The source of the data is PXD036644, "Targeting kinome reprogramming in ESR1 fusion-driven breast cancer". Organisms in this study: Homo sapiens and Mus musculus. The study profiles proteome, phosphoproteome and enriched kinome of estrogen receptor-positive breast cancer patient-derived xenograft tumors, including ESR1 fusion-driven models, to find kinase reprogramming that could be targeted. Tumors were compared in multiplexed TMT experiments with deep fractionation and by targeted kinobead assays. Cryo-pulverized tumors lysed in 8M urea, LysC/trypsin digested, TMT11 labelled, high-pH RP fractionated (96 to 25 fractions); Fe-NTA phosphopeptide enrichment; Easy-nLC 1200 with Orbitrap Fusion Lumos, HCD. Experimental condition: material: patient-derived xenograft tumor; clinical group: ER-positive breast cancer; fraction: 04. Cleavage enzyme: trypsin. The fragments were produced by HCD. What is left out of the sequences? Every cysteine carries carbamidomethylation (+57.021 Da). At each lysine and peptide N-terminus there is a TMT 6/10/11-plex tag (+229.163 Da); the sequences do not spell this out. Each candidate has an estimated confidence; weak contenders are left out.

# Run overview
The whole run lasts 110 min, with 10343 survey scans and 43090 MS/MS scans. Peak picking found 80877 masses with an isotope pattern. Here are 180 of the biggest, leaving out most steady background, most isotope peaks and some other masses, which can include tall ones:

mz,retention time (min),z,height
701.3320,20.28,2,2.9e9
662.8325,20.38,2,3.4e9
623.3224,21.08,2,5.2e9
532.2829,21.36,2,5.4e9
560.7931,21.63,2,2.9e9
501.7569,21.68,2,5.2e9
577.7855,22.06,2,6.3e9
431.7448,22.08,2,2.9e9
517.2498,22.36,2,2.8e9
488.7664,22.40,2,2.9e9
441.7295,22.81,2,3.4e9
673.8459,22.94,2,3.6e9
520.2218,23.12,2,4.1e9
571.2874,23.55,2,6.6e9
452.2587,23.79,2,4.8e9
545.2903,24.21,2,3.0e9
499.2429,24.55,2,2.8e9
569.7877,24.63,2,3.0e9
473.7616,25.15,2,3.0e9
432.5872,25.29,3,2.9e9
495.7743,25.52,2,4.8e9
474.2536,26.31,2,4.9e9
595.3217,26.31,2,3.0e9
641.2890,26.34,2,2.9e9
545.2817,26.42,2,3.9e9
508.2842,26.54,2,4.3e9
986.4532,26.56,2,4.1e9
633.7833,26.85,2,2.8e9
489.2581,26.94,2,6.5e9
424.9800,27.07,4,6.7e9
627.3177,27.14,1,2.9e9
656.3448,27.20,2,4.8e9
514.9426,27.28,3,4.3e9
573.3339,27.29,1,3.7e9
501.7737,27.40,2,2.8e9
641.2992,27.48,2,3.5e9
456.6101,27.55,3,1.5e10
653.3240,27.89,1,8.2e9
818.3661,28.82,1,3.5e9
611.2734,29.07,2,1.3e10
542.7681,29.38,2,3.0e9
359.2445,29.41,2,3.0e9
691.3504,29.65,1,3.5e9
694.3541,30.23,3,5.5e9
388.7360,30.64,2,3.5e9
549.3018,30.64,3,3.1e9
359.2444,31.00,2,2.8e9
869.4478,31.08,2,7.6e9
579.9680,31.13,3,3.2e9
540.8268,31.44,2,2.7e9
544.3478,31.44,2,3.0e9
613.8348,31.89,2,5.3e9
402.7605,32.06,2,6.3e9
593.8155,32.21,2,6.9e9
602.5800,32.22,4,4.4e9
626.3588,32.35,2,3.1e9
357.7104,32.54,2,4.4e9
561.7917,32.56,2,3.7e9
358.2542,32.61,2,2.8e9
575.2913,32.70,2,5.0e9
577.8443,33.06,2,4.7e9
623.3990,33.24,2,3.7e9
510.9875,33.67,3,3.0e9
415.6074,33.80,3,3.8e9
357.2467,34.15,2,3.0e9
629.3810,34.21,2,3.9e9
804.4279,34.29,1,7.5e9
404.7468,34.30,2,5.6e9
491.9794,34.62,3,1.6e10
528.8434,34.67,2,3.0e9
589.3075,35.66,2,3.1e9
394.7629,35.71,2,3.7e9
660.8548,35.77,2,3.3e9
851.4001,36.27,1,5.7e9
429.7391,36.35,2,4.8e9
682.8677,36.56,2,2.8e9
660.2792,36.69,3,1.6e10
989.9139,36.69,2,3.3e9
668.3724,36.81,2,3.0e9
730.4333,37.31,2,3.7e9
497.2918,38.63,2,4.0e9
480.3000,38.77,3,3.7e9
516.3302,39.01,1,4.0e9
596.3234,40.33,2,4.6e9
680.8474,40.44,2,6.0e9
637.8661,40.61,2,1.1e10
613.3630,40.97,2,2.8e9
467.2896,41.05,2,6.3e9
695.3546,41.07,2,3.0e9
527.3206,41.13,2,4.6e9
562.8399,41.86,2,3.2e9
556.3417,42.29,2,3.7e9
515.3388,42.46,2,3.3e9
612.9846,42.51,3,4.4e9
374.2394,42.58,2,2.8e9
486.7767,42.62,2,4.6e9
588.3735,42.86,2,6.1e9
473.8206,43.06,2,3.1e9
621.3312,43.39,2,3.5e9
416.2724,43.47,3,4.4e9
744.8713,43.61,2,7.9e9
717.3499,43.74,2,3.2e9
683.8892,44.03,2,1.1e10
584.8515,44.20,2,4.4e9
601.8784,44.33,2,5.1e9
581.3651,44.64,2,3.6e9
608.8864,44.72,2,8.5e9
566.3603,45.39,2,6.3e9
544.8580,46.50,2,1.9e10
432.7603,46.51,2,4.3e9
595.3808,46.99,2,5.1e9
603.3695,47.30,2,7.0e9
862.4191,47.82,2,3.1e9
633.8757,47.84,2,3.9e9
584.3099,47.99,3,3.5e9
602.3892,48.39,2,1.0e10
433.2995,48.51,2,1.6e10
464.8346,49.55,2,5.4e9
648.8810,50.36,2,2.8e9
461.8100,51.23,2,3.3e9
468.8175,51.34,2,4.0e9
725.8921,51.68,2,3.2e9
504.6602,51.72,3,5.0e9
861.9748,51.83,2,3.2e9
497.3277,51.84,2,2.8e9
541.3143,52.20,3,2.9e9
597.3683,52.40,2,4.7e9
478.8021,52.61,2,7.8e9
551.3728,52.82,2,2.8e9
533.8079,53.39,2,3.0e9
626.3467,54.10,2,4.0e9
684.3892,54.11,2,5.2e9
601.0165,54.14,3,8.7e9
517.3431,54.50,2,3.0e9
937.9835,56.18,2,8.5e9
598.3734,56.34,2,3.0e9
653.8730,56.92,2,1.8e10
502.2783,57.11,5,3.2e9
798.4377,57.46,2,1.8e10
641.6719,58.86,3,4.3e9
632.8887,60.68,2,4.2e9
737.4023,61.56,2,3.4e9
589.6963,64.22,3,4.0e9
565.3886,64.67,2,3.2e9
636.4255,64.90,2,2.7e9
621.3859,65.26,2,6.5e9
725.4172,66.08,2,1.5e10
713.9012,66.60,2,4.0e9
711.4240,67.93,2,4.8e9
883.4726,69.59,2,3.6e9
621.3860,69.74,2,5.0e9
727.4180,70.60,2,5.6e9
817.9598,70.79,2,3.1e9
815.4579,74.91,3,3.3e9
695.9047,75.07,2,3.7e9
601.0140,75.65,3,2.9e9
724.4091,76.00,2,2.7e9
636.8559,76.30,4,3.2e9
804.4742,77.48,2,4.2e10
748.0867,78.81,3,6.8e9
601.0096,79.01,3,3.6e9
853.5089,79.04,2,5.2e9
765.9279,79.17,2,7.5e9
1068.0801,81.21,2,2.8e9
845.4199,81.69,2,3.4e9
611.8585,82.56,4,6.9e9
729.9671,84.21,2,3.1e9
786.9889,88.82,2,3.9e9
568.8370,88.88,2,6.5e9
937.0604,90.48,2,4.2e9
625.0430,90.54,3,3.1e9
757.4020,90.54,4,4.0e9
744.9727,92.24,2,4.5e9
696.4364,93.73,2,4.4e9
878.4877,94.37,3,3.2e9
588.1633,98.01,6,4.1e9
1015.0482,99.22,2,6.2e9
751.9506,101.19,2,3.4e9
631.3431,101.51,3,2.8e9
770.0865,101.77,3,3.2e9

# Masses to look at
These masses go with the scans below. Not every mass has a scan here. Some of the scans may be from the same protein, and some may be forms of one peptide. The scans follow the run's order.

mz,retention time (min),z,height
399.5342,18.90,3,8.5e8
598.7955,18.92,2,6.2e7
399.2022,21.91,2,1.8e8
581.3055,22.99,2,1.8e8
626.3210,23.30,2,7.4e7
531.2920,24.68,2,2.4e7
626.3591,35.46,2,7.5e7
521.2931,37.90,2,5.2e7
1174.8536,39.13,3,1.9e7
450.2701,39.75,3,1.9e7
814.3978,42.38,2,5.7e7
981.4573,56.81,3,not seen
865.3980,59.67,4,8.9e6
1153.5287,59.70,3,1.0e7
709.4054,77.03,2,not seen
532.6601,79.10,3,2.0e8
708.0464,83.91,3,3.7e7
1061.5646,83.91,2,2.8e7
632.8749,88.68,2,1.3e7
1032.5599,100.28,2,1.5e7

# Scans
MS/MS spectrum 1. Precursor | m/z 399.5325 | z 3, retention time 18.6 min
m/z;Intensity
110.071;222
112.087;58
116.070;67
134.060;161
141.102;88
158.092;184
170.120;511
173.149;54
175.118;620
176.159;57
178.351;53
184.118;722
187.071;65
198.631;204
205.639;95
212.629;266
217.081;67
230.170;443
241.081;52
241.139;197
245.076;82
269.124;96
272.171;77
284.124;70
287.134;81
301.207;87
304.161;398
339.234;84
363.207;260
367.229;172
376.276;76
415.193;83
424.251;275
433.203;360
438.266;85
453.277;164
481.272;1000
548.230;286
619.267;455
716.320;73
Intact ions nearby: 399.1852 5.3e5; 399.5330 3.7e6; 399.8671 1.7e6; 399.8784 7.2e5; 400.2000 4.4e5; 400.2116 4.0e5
Hits: {"HGGPADEER": "99%"}
Protein: Superoxide dismutase [Cu-Zn] (Sod1, P08228, Mus musculus)
Assignments: 110.071 imm. H | 112.087 imm. R-NH3 | 158.092 y1-NH3 | 175.118 y1 | 184.118 b1++ | 187.071 int. AD | 212.629 b2++ | 217.081 int. DE-CO | 230.170 cleaved tag | 241.139 b3++ | 245.076 int. DE | 284.124 int. PAD | 287.134 y2-NH3 | 304.161 y2 | 339.234 a1 | 367.229 b1 | 415.193 y3-H2O | 424.251 b2 | 433.203 y3 | 453.277 a3 | 481.272 b3 | 548.230 y4 | 619.267 y5 | 716.320 y6

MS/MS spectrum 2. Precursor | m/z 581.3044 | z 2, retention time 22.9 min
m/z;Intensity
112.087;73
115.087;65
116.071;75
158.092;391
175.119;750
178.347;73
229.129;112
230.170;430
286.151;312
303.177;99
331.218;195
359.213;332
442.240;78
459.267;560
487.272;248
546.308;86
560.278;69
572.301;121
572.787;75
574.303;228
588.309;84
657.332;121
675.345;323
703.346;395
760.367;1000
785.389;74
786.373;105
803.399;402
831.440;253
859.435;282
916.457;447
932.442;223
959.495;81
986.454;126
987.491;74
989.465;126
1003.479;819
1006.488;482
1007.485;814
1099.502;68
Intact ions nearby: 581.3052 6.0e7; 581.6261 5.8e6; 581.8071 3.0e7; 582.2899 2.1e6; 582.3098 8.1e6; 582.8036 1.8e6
Hits: {"EQSEGVGAR": "99%"}
Protein: Pirin (PIR, O00625, Homo sapiens)
Assignments: 112.087 imm. R-NH3 | 158.092 y1-NH3 | 175.119 y1 | 229.129 y2-NH3 | 230.170 cleaved tag | 286.151 y3-NH3 | 303.177 y3 | 331.218 a1 | 359.213 b1 | 442.240 y5-NH3 | 459.267 y5 | 487.272 b2 | 546.308 a3 | 572.301 parent-H2O++ | 572.787 parent-NH3++ | 574.303 b3 | 588.309 y6 | 657.332 y7-H2O | 675.345 y7 | 703.346 b4 | 760.367 b5 | 785.389 y8-H2O | 786.373 y8-NH3 | 803.399 y8 | 831.440 a6 | 859.435 b6 | 916.457 b7 | 959.495 a8 | 987.491 b8

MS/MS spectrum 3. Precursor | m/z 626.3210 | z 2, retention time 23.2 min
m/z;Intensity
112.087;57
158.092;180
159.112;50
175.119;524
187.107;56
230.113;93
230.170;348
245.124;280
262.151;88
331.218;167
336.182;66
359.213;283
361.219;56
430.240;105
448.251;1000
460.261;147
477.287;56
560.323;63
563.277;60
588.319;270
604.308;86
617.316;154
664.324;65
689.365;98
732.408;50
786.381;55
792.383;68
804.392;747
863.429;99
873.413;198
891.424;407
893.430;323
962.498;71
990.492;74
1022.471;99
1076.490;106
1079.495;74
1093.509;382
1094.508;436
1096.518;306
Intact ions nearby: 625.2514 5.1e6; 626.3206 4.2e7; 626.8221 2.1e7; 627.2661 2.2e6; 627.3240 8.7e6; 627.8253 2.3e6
Hits: {"ETQTDSVSR": "99%"}
Protein: Protein phosphatase 1 regulatory subunit 12A (Ppp1r12a, Q9DBR7, Mus musculus)
Assignments: 112.087 imm. R-NH3 | 158.092 y1-NH3 | 159.112 int. SV-CO | 175.119 y1 | 187.107 int. SV | 230.113 int. TQ | 230.170 cleaved tag | 245.124 y2-NH3 | 262.151 y2 | 331.218 a1 | 359.213 b1 | 361.219 y3 | 430.240 y4-H2O | 448.251 y4 | 460.261 b2 | 560.323 a3 | 563.277 y5 | 588.319 b3 | 617.316 parent-H2O++ | 664.324 y6 | 689.365 b4 | 786.381 b5-H2O | 792.383 y7 | 804.392 b5 | 863.429 a6 | 873.413 b6-H2O | 891.424 b6 | 893.430 y8 | 962.498 a7 | 990.492 b7

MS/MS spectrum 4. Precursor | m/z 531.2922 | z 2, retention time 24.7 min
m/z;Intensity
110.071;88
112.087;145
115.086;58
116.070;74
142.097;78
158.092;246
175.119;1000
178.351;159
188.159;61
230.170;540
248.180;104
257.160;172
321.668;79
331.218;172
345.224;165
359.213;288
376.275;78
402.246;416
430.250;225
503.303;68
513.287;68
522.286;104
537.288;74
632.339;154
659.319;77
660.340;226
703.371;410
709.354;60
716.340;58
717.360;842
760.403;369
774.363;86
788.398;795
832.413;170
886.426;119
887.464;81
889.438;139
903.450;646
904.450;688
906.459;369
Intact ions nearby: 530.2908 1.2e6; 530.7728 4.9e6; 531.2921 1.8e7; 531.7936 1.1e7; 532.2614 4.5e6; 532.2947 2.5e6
Hits: {"EATEGAVR": "99%"}
Protein: Trafficking protein particle complex 8 (Trappc8, A0A286YCX6, Mus musculus)
Assignments: 112.087 imm. R-NH3 | 158.092 y1-NH3 | 175.119 y1 | 230.170 cleaved tag | 257.160 y2-NH3 | 331.218 a1 | 345.224 y3 | 359.213 b1 | 402.246 y4 | 430.250 b2 | 503.303 a3 | 513.287 b3-H2O | 522.286 parent-H2O++ | 632.339 y6 | 660.340 b4 | 703.371 y7 | 717.360 b5 | 760.403 a6 | 788.398 b6 | 887.464 b7

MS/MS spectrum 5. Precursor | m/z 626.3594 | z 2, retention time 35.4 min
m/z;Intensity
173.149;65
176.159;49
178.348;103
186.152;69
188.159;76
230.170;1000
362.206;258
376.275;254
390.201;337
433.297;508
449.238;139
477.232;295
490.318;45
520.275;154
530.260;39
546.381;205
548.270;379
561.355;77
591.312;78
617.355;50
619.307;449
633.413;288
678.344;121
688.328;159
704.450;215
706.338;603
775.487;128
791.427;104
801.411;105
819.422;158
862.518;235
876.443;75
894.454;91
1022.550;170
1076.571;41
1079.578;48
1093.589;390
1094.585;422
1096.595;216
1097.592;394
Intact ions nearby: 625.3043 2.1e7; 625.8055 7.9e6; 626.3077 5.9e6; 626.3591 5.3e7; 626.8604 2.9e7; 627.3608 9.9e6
Hits: {"CSAASIGK": "99%"}
Protein: Cyclin-G-associated kinase (GAK, O14976, Homo sapiens)
Assignments: 230.170 cleaved tag | 362.206 a1 | 376.275 y1 | 390.201 b1 | 433.297 y2 | 449.238 a2 | 477.232 b2 | 520.275 a3 | 530.260 b3-H2O | 546.381 y3 | 548.270 b3 | 591.312 a4 | 617.355 parent-H2O++ | 619.307 b4 | 633.413 y4 | 678.344 a5 | 688.328 b5-H2O | 704.450 y5 | 706.338 b5 | 775.487 y6 | 791.427 a6 | 801.411 b6-H2O | 819.422 b6 | 862.518 y7 | 876.443 b7

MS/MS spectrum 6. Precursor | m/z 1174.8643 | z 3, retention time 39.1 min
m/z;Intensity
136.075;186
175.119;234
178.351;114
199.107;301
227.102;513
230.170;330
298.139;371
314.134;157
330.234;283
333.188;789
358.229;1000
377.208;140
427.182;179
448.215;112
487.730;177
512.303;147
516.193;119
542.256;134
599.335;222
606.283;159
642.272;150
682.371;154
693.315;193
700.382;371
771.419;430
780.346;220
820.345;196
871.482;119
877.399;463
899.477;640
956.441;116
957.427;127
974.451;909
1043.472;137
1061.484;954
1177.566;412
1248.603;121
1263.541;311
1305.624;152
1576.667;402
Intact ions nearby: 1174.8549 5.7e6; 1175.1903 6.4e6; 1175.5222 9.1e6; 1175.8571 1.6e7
Hits: {"QPGSTAQYDAGAGSPEAEPTDSDSPPSSSADASR": "90%"}
Protein: Cyclin-G-associated kinase (GAK, O14976, Homo sapiens)
Assignments: 136.075 imm. Y | 175.119 y1 | 199.107 int. PT | 227.102 int. PE | 230.170 cleaved tag | 298.139 int. PEA | 314.134 int. SPE | 330.234 a1 | 333.188 y3 | 358.229 b1 | 427.182 int. PEAE | 448.215 y4 | 487.730 y10++ | 512.303 b3 | 516.193 int. PTDSD | 542.256 int. PGSTAQ | 599.335 b4 | 606.283 y6 | 682.371 b5-H2O | 693.315 y7 | 700.382 b5 | 771.419 b6 | 780.346 y8 | 871.482 a7 | 877.399 y9 | 899.477 b7 | 956.441 y10-H2O | 957.427 y10-NH3 | 974.451 y10 | 1043.472 y11-H2O | 1061.484 y11 | 1177.566 b9 | 1248.603 b10 | 1263.541 y13 | 1305.624 b11 | 1576.667 y16

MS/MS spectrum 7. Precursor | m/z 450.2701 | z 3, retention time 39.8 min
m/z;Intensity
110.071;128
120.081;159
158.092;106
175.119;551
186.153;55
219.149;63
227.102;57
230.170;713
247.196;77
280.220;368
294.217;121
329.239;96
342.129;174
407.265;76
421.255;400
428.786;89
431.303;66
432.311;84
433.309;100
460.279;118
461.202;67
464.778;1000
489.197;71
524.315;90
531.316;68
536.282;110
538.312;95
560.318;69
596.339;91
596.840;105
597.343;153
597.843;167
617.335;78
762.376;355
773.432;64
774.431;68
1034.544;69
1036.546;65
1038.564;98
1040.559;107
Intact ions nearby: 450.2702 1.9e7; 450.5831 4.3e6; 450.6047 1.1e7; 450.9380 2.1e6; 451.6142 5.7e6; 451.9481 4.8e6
Hits: {"KPEDFVR": "99%"}
Protein: Neurobeachin (NBEA, Q8NFP9, Homo sapiens)
Assignments: 120.081 imm. F | 158.092 y1-NH3 | 175.119 y1 | 227.102 int. PE | 230.170 cleaved tag | 294.217 b1++ | 342.129 int. PED | 407.265 b3++ | 421.255 y3 | 464.778 b4++ | 489.197 int. PEDF | 536.282 y4 | 538.312 b5++ | 762.376 y6

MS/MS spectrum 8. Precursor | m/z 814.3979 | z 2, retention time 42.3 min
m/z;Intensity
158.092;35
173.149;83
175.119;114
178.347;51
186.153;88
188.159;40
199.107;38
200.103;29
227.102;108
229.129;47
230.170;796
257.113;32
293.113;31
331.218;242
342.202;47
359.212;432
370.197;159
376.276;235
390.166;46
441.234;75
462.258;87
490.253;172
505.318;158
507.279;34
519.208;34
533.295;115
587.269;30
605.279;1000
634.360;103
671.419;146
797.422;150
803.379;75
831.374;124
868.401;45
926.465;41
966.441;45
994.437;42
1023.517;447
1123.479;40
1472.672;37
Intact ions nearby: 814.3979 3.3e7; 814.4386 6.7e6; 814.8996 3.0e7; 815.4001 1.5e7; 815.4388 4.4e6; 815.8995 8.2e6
Hits: {"EMDPEYEEK": "99%"}
Protein: SWI/SNF-related matrix-associated actin-dependent regulator of chromatin subfamily A member 1 (SMARCA1, P28370, Homo sapiens)
Assignments: 199.107 int. PE-CO | 227.102 int. PE | 230.170 cleaved tag | 293.113 int. EY | 331.218 a1 | 359.212 b1 | 376.276 y1 | 390.166 int. PEY | 462.258 a2 | 490.253 b2 | 505.318 y2 | 519.208 int. PEYE | 587.269 b3-H2O | 605.279 b3 | 634.360 y3 | 797.422 y4 | 803.379 a5 | 831.374 b5 | 926.465 y5 | 966.441 a6 | 994.437 b6 | 1023.517 y6 | 1123.479 b7

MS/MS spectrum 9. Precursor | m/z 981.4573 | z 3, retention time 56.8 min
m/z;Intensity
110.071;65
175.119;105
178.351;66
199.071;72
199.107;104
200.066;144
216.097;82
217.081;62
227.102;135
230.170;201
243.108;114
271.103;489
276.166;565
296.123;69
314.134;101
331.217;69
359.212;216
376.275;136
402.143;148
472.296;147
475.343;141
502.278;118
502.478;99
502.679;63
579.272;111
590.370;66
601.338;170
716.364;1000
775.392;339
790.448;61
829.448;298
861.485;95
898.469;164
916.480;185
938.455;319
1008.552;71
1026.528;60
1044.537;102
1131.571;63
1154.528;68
Hits: {"EIEDLSQSQSPESETDYPVSTDTR": "99%"}
Protein: Neurobeachin (NBEA, Q8NFP9, Homo sapiens)
Assignments: 175.119 y1 | 199.071 int. ES-H2O | 199.107 int. PE-CO | 216.097 int. SQ | 217.081 int. ES | 227.102 int. PE | 230.170 cleaved tag | 276.166 y2 | 296.123 int. SPE-H2O | 314.134 int. SPE | 331.217 a1 | 359.212 b1 | 472.296 b2 | 579.272 y5 | 601.338 b3 | 716.364 b4 | 775.392 y7 | 829.448 b5 | 898.469 b6-H2O | 916.480 b6 | 938.455 y8 | 1026.528 b7-H2O | 1044.537 b7 | 1131.571 b8 | 1154.528 y10

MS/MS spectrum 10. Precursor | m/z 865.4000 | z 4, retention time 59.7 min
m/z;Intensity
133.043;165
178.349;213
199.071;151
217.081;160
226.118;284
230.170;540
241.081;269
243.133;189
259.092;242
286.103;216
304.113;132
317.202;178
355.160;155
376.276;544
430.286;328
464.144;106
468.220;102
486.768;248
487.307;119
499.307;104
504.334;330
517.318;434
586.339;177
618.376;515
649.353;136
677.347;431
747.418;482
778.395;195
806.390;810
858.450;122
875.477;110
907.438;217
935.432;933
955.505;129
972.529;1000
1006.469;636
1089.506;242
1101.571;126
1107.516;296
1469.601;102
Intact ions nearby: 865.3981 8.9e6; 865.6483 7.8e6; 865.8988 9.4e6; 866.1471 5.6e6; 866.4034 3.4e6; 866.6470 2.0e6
Hits: {"SISCEEATCSDTSESILEEEPQENQK": "99%"}
Protein: Unconventional prefoldin RPB5 interactor 1 (URI1, O94763, Homo sapiens)
Assignments: 133.043 imm. C(cam) | 199.071 int. DT-H2O | 217.081 int. DT | 226.118 int. PQ | 230.170 cleaved tag | 241.081 int. EE-H2O | 243.133 int. LE | 259.092 int. EE | 286.103 int. SDT-H2O | 304.113 int. SDT | 317.202 b1 | 355.160 int. EPQ | 376.276 y1 | 430.286 b2 | 464.144 int. TCSD | 486.768 y6++ | 487.307 y2-NH3 | 499.307 b3-H2O | 504.334 y2 | 517.318 b3 | 618.376 y3 | 649.353 a4 | 677.347 b4 | 747.418 y4 | 778.395 a5 | 806.390 b5 | 858.450 y5-NH3 | 875.477 y5 | 907.438 a6 | 935.432 b6 | 955.505 y6-NH3 | 972.529 y6 | 1006.469 b7 | 1089.506 b8-H2O | 1101.571 y7 | 1107.516 b8 | 1469.601 b11

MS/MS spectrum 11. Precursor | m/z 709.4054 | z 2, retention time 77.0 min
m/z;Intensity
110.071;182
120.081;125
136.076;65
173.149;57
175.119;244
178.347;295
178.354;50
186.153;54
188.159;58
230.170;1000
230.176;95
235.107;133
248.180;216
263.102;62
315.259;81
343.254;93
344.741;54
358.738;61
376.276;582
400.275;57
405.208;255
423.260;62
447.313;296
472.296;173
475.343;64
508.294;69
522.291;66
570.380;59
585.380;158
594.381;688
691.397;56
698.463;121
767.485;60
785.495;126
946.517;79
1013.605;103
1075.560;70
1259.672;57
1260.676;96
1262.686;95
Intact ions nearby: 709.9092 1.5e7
Hits: {"LELLSIDTER": "99%"}
Protein: Centrosomal protein of 135 kDa (CEP135, Q66GS9, Homo sapiens)
Assignments: 175.119 y1 | 230.170 cleaved tag | 315.259 a1 | 343.254 b1 | 405.208 y3 | 472.296 b2 | 585.380 b3 | 698.463 b4 | 767.485 b5-H2O | 785.495 b5 | 946.517 y8 | 1013.605 b7 | 1075.560 y9

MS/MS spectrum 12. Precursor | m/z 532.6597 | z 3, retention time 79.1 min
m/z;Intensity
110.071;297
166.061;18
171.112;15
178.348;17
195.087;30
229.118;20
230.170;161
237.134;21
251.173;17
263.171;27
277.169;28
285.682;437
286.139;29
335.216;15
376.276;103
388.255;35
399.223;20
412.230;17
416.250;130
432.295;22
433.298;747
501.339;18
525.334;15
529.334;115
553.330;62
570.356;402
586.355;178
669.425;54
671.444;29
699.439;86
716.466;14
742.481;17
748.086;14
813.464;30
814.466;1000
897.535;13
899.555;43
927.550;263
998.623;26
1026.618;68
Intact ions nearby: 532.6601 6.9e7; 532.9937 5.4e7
Hits: {"WIGLDLVHGK": "90%"}
Assignments: 110.071 imm. H | 171.112 int. IG | 195.087 int. HG | 229.118 int. LD | 230.170 cleaved tag | 237.134 int. VH | 277.169 y3-NH3++ | 285.682 y3++ | 286.139 int. GLD | 335.216 y4++ | 376.276 y1 | 388.255 a1 | 399.223 int. IGLD | 416.250 b1 | 433.298 y2 | 501.339 a2 | 529.334 b2 | 553.330 y3-NH3 | 570.356 y3 | 586.355 b3 | 669.425 y4 | 671.444 a4 | 699.439 b4 | 814.466 b5 | 897.535 y6 | 899.555 a6 | 927.550 b6 | 998.623 a7 | 1026.618 b7

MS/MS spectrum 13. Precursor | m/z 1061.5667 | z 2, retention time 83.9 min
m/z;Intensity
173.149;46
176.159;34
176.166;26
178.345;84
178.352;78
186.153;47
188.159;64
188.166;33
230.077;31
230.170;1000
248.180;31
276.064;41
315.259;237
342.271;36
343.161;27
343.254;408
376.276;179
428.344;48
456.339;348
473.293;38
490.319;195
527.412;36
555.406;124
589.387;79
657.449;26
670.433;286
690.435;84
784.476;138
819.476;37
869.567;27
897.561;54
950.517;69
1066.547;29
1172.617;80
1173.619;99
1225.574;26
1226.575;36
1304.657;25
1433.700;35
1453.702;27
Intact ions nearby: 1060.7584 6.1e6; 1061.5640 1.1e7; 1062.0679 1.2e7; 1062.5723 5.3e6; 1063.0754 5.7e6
Hits: {"ILVDNLCDMETVNK": "99%"}
Protein: Protein phosphatase 1 regulatory subunit 12A (Ppp1r12a, Q9DBR7, Mus musculus)
Assignments: 230.077 int. DN | 230.170 cleaved tag | 276.064 int. CD | 315.259 a1 | 343.161 int. DNL | 343.254 b1 | 376.276 y1 | 428.344 a2 | 456.339 b2 | 473.293 y2-NH3 | 490.319 y2 | 527.412 a3 | 555.406 b3 | 589.387 y3 | 670.433 b4 | 690.435 y4 | 784.476 b5 | 819.476 y5 | 869.567 a6 | 897.561 b6 | 950.517 y6 | 1172.617 b8 | 1173.619 b8 iso1 | 1225.574 y8 | 1226.575 y8 iso1

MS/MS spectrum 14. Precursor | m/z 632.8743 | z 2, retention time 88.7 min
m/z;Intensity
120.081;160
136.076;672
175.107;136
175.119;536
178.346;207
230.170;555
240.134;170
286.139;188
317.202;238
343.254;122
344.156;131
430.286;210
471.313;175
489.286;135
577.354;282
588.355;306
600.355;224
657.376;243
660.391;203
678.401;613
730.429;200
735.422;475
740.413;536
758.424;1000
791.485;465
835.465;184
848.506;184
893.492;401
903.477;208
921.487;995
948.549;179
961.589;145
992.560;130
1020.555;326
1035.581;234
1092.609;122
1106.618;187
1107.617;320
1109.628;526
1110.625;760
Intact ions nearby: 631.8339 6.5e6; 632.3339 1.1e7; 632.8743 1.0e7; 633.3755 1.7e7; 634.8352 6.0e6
Hits: {"SLFTLLGER": "99%"}
Protein: Neurobeachin (NBEA, Q8NFP9, Homo sapiens)
Assignments: 120.081 imm. F | 175.119 y1 | 230.170 cleaved tag | 317.202 b1 | 344.156 y3-NH3 | 430.286 b2 | 577.354 b3 | 660.391 b4-H2O | 678.401 b4 | 791.485 b5 | 835.465 y7 | 948.549 y8 | 961.589 b7

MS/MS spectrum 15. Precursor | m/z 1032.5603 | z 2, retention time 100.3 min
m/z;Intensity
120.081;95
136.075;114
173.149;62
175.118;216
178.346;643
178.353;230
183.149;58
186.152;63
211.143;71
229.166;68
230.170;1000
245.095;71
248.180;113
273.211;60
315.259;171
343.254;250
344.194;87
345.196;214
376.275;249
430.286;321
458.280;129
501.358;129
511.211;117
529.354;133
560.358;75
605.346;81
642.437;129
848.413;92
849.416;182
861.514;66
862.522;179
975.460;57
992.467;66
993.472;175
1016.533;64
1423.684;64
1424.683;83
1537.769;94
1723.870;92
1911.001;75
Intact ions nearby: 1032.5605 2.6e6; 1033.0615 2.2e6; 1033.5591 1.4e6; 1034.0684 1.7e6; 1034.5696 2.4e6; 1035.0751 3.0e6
Hits: {"LSVLYNEAQEELSALR": "90%"}
Protein: Centrosomal protein of 135 kDa (CEP135, Q66GS9, Homo sapiens)
Assignments: 136.075 imm. Y | 175.118 y1 | 230.170 cleaved tag | 315.259 a1 | 343.254 b1 | 430.286 b2 | 501.358 a3 | 529.354 b3 | 642.437 b4 | 1016.533 y9

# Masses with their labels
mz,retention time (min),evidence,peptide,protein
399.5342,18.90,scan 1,HGGPADEER,Sod1
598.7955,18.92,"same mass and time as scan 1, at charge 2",HGGPADEER,Sod1
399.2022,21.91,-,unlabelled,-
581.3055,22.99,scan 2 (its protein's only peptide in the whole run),EQSEGVGAR,PIR (rests on one peptide)
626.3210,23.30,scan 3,ETQTDSVSR,Ppp1r12a
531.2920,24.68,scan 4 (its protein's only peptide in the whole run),EATEGAVR,Trappc8 (rests on one peptide)
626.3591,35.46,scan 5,CSAASIGK,GAK
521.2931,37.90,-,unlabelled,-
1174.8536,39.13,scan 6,QPGSTAQYDAGAGSPEAEPTDSDSPPSSSADASR,GAK
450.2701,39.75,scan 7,KPEDFVR,NBEA
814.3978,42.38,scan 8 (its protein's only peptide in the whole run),EMDPEYEEK,SMARCA1 (rests on one peptide)
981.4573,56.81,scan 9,EIEDLSQSQSPESETDYPVSTDTR,NBEA
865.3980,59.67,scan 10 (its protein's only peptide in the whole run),SISCEEATCSDTSESILEEEPQENQK,URI1 (rests on one peptide)
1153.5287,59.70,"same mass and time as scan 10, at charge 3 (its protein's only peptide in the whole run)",SISCEEATCSDTSESILEEEPQENQK,URI1 (rests on one peptide)
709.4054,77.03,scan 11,LELLSIDTER,CEP135
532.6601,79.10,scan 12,WIGLDLVHGK,-
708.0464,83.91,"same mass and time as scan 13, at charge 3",ILVDNLCDMETVNK,Ppp1r12a
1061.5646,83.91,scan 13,ILVDNLCDMETVNK,Ppp1r12a
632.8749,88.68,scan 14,SLFTLLGER,NBEA
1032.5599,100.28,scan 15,LSVLYNEAQEELSALR,CEP135

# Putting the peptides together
- Scans 3 and 13: 2 peptides of Protein phosphatase 1 regulatory subunit 12A (Ppp1r12a, Q9DBR7, Mus musculus). These scans cover residues 250-263 and 880-888 of its 1029 residues.
- Scans 5 and 6: 2 peptides of Cyclin-G-associated kinase (GAK, O14976, Homo sapiens). These scans cover residues 102-109 and 757-790 of its 1311 residues.
- Scans 7, 9 and 14: 3 peptides of Neurobeachin (NBEA, Q8NFP9, Homo sapiens). These scans cover residues 789-797, 1002-1025 and 2473-2479 of its 2946 residues.
- Scans 11 and 15: 2 peptides of Centrosomal protein of 135 kDa (CEP135, Q66GS9, Homo sapiens). These scans cover residues 536-551 and 909-918 of its 1140 residues.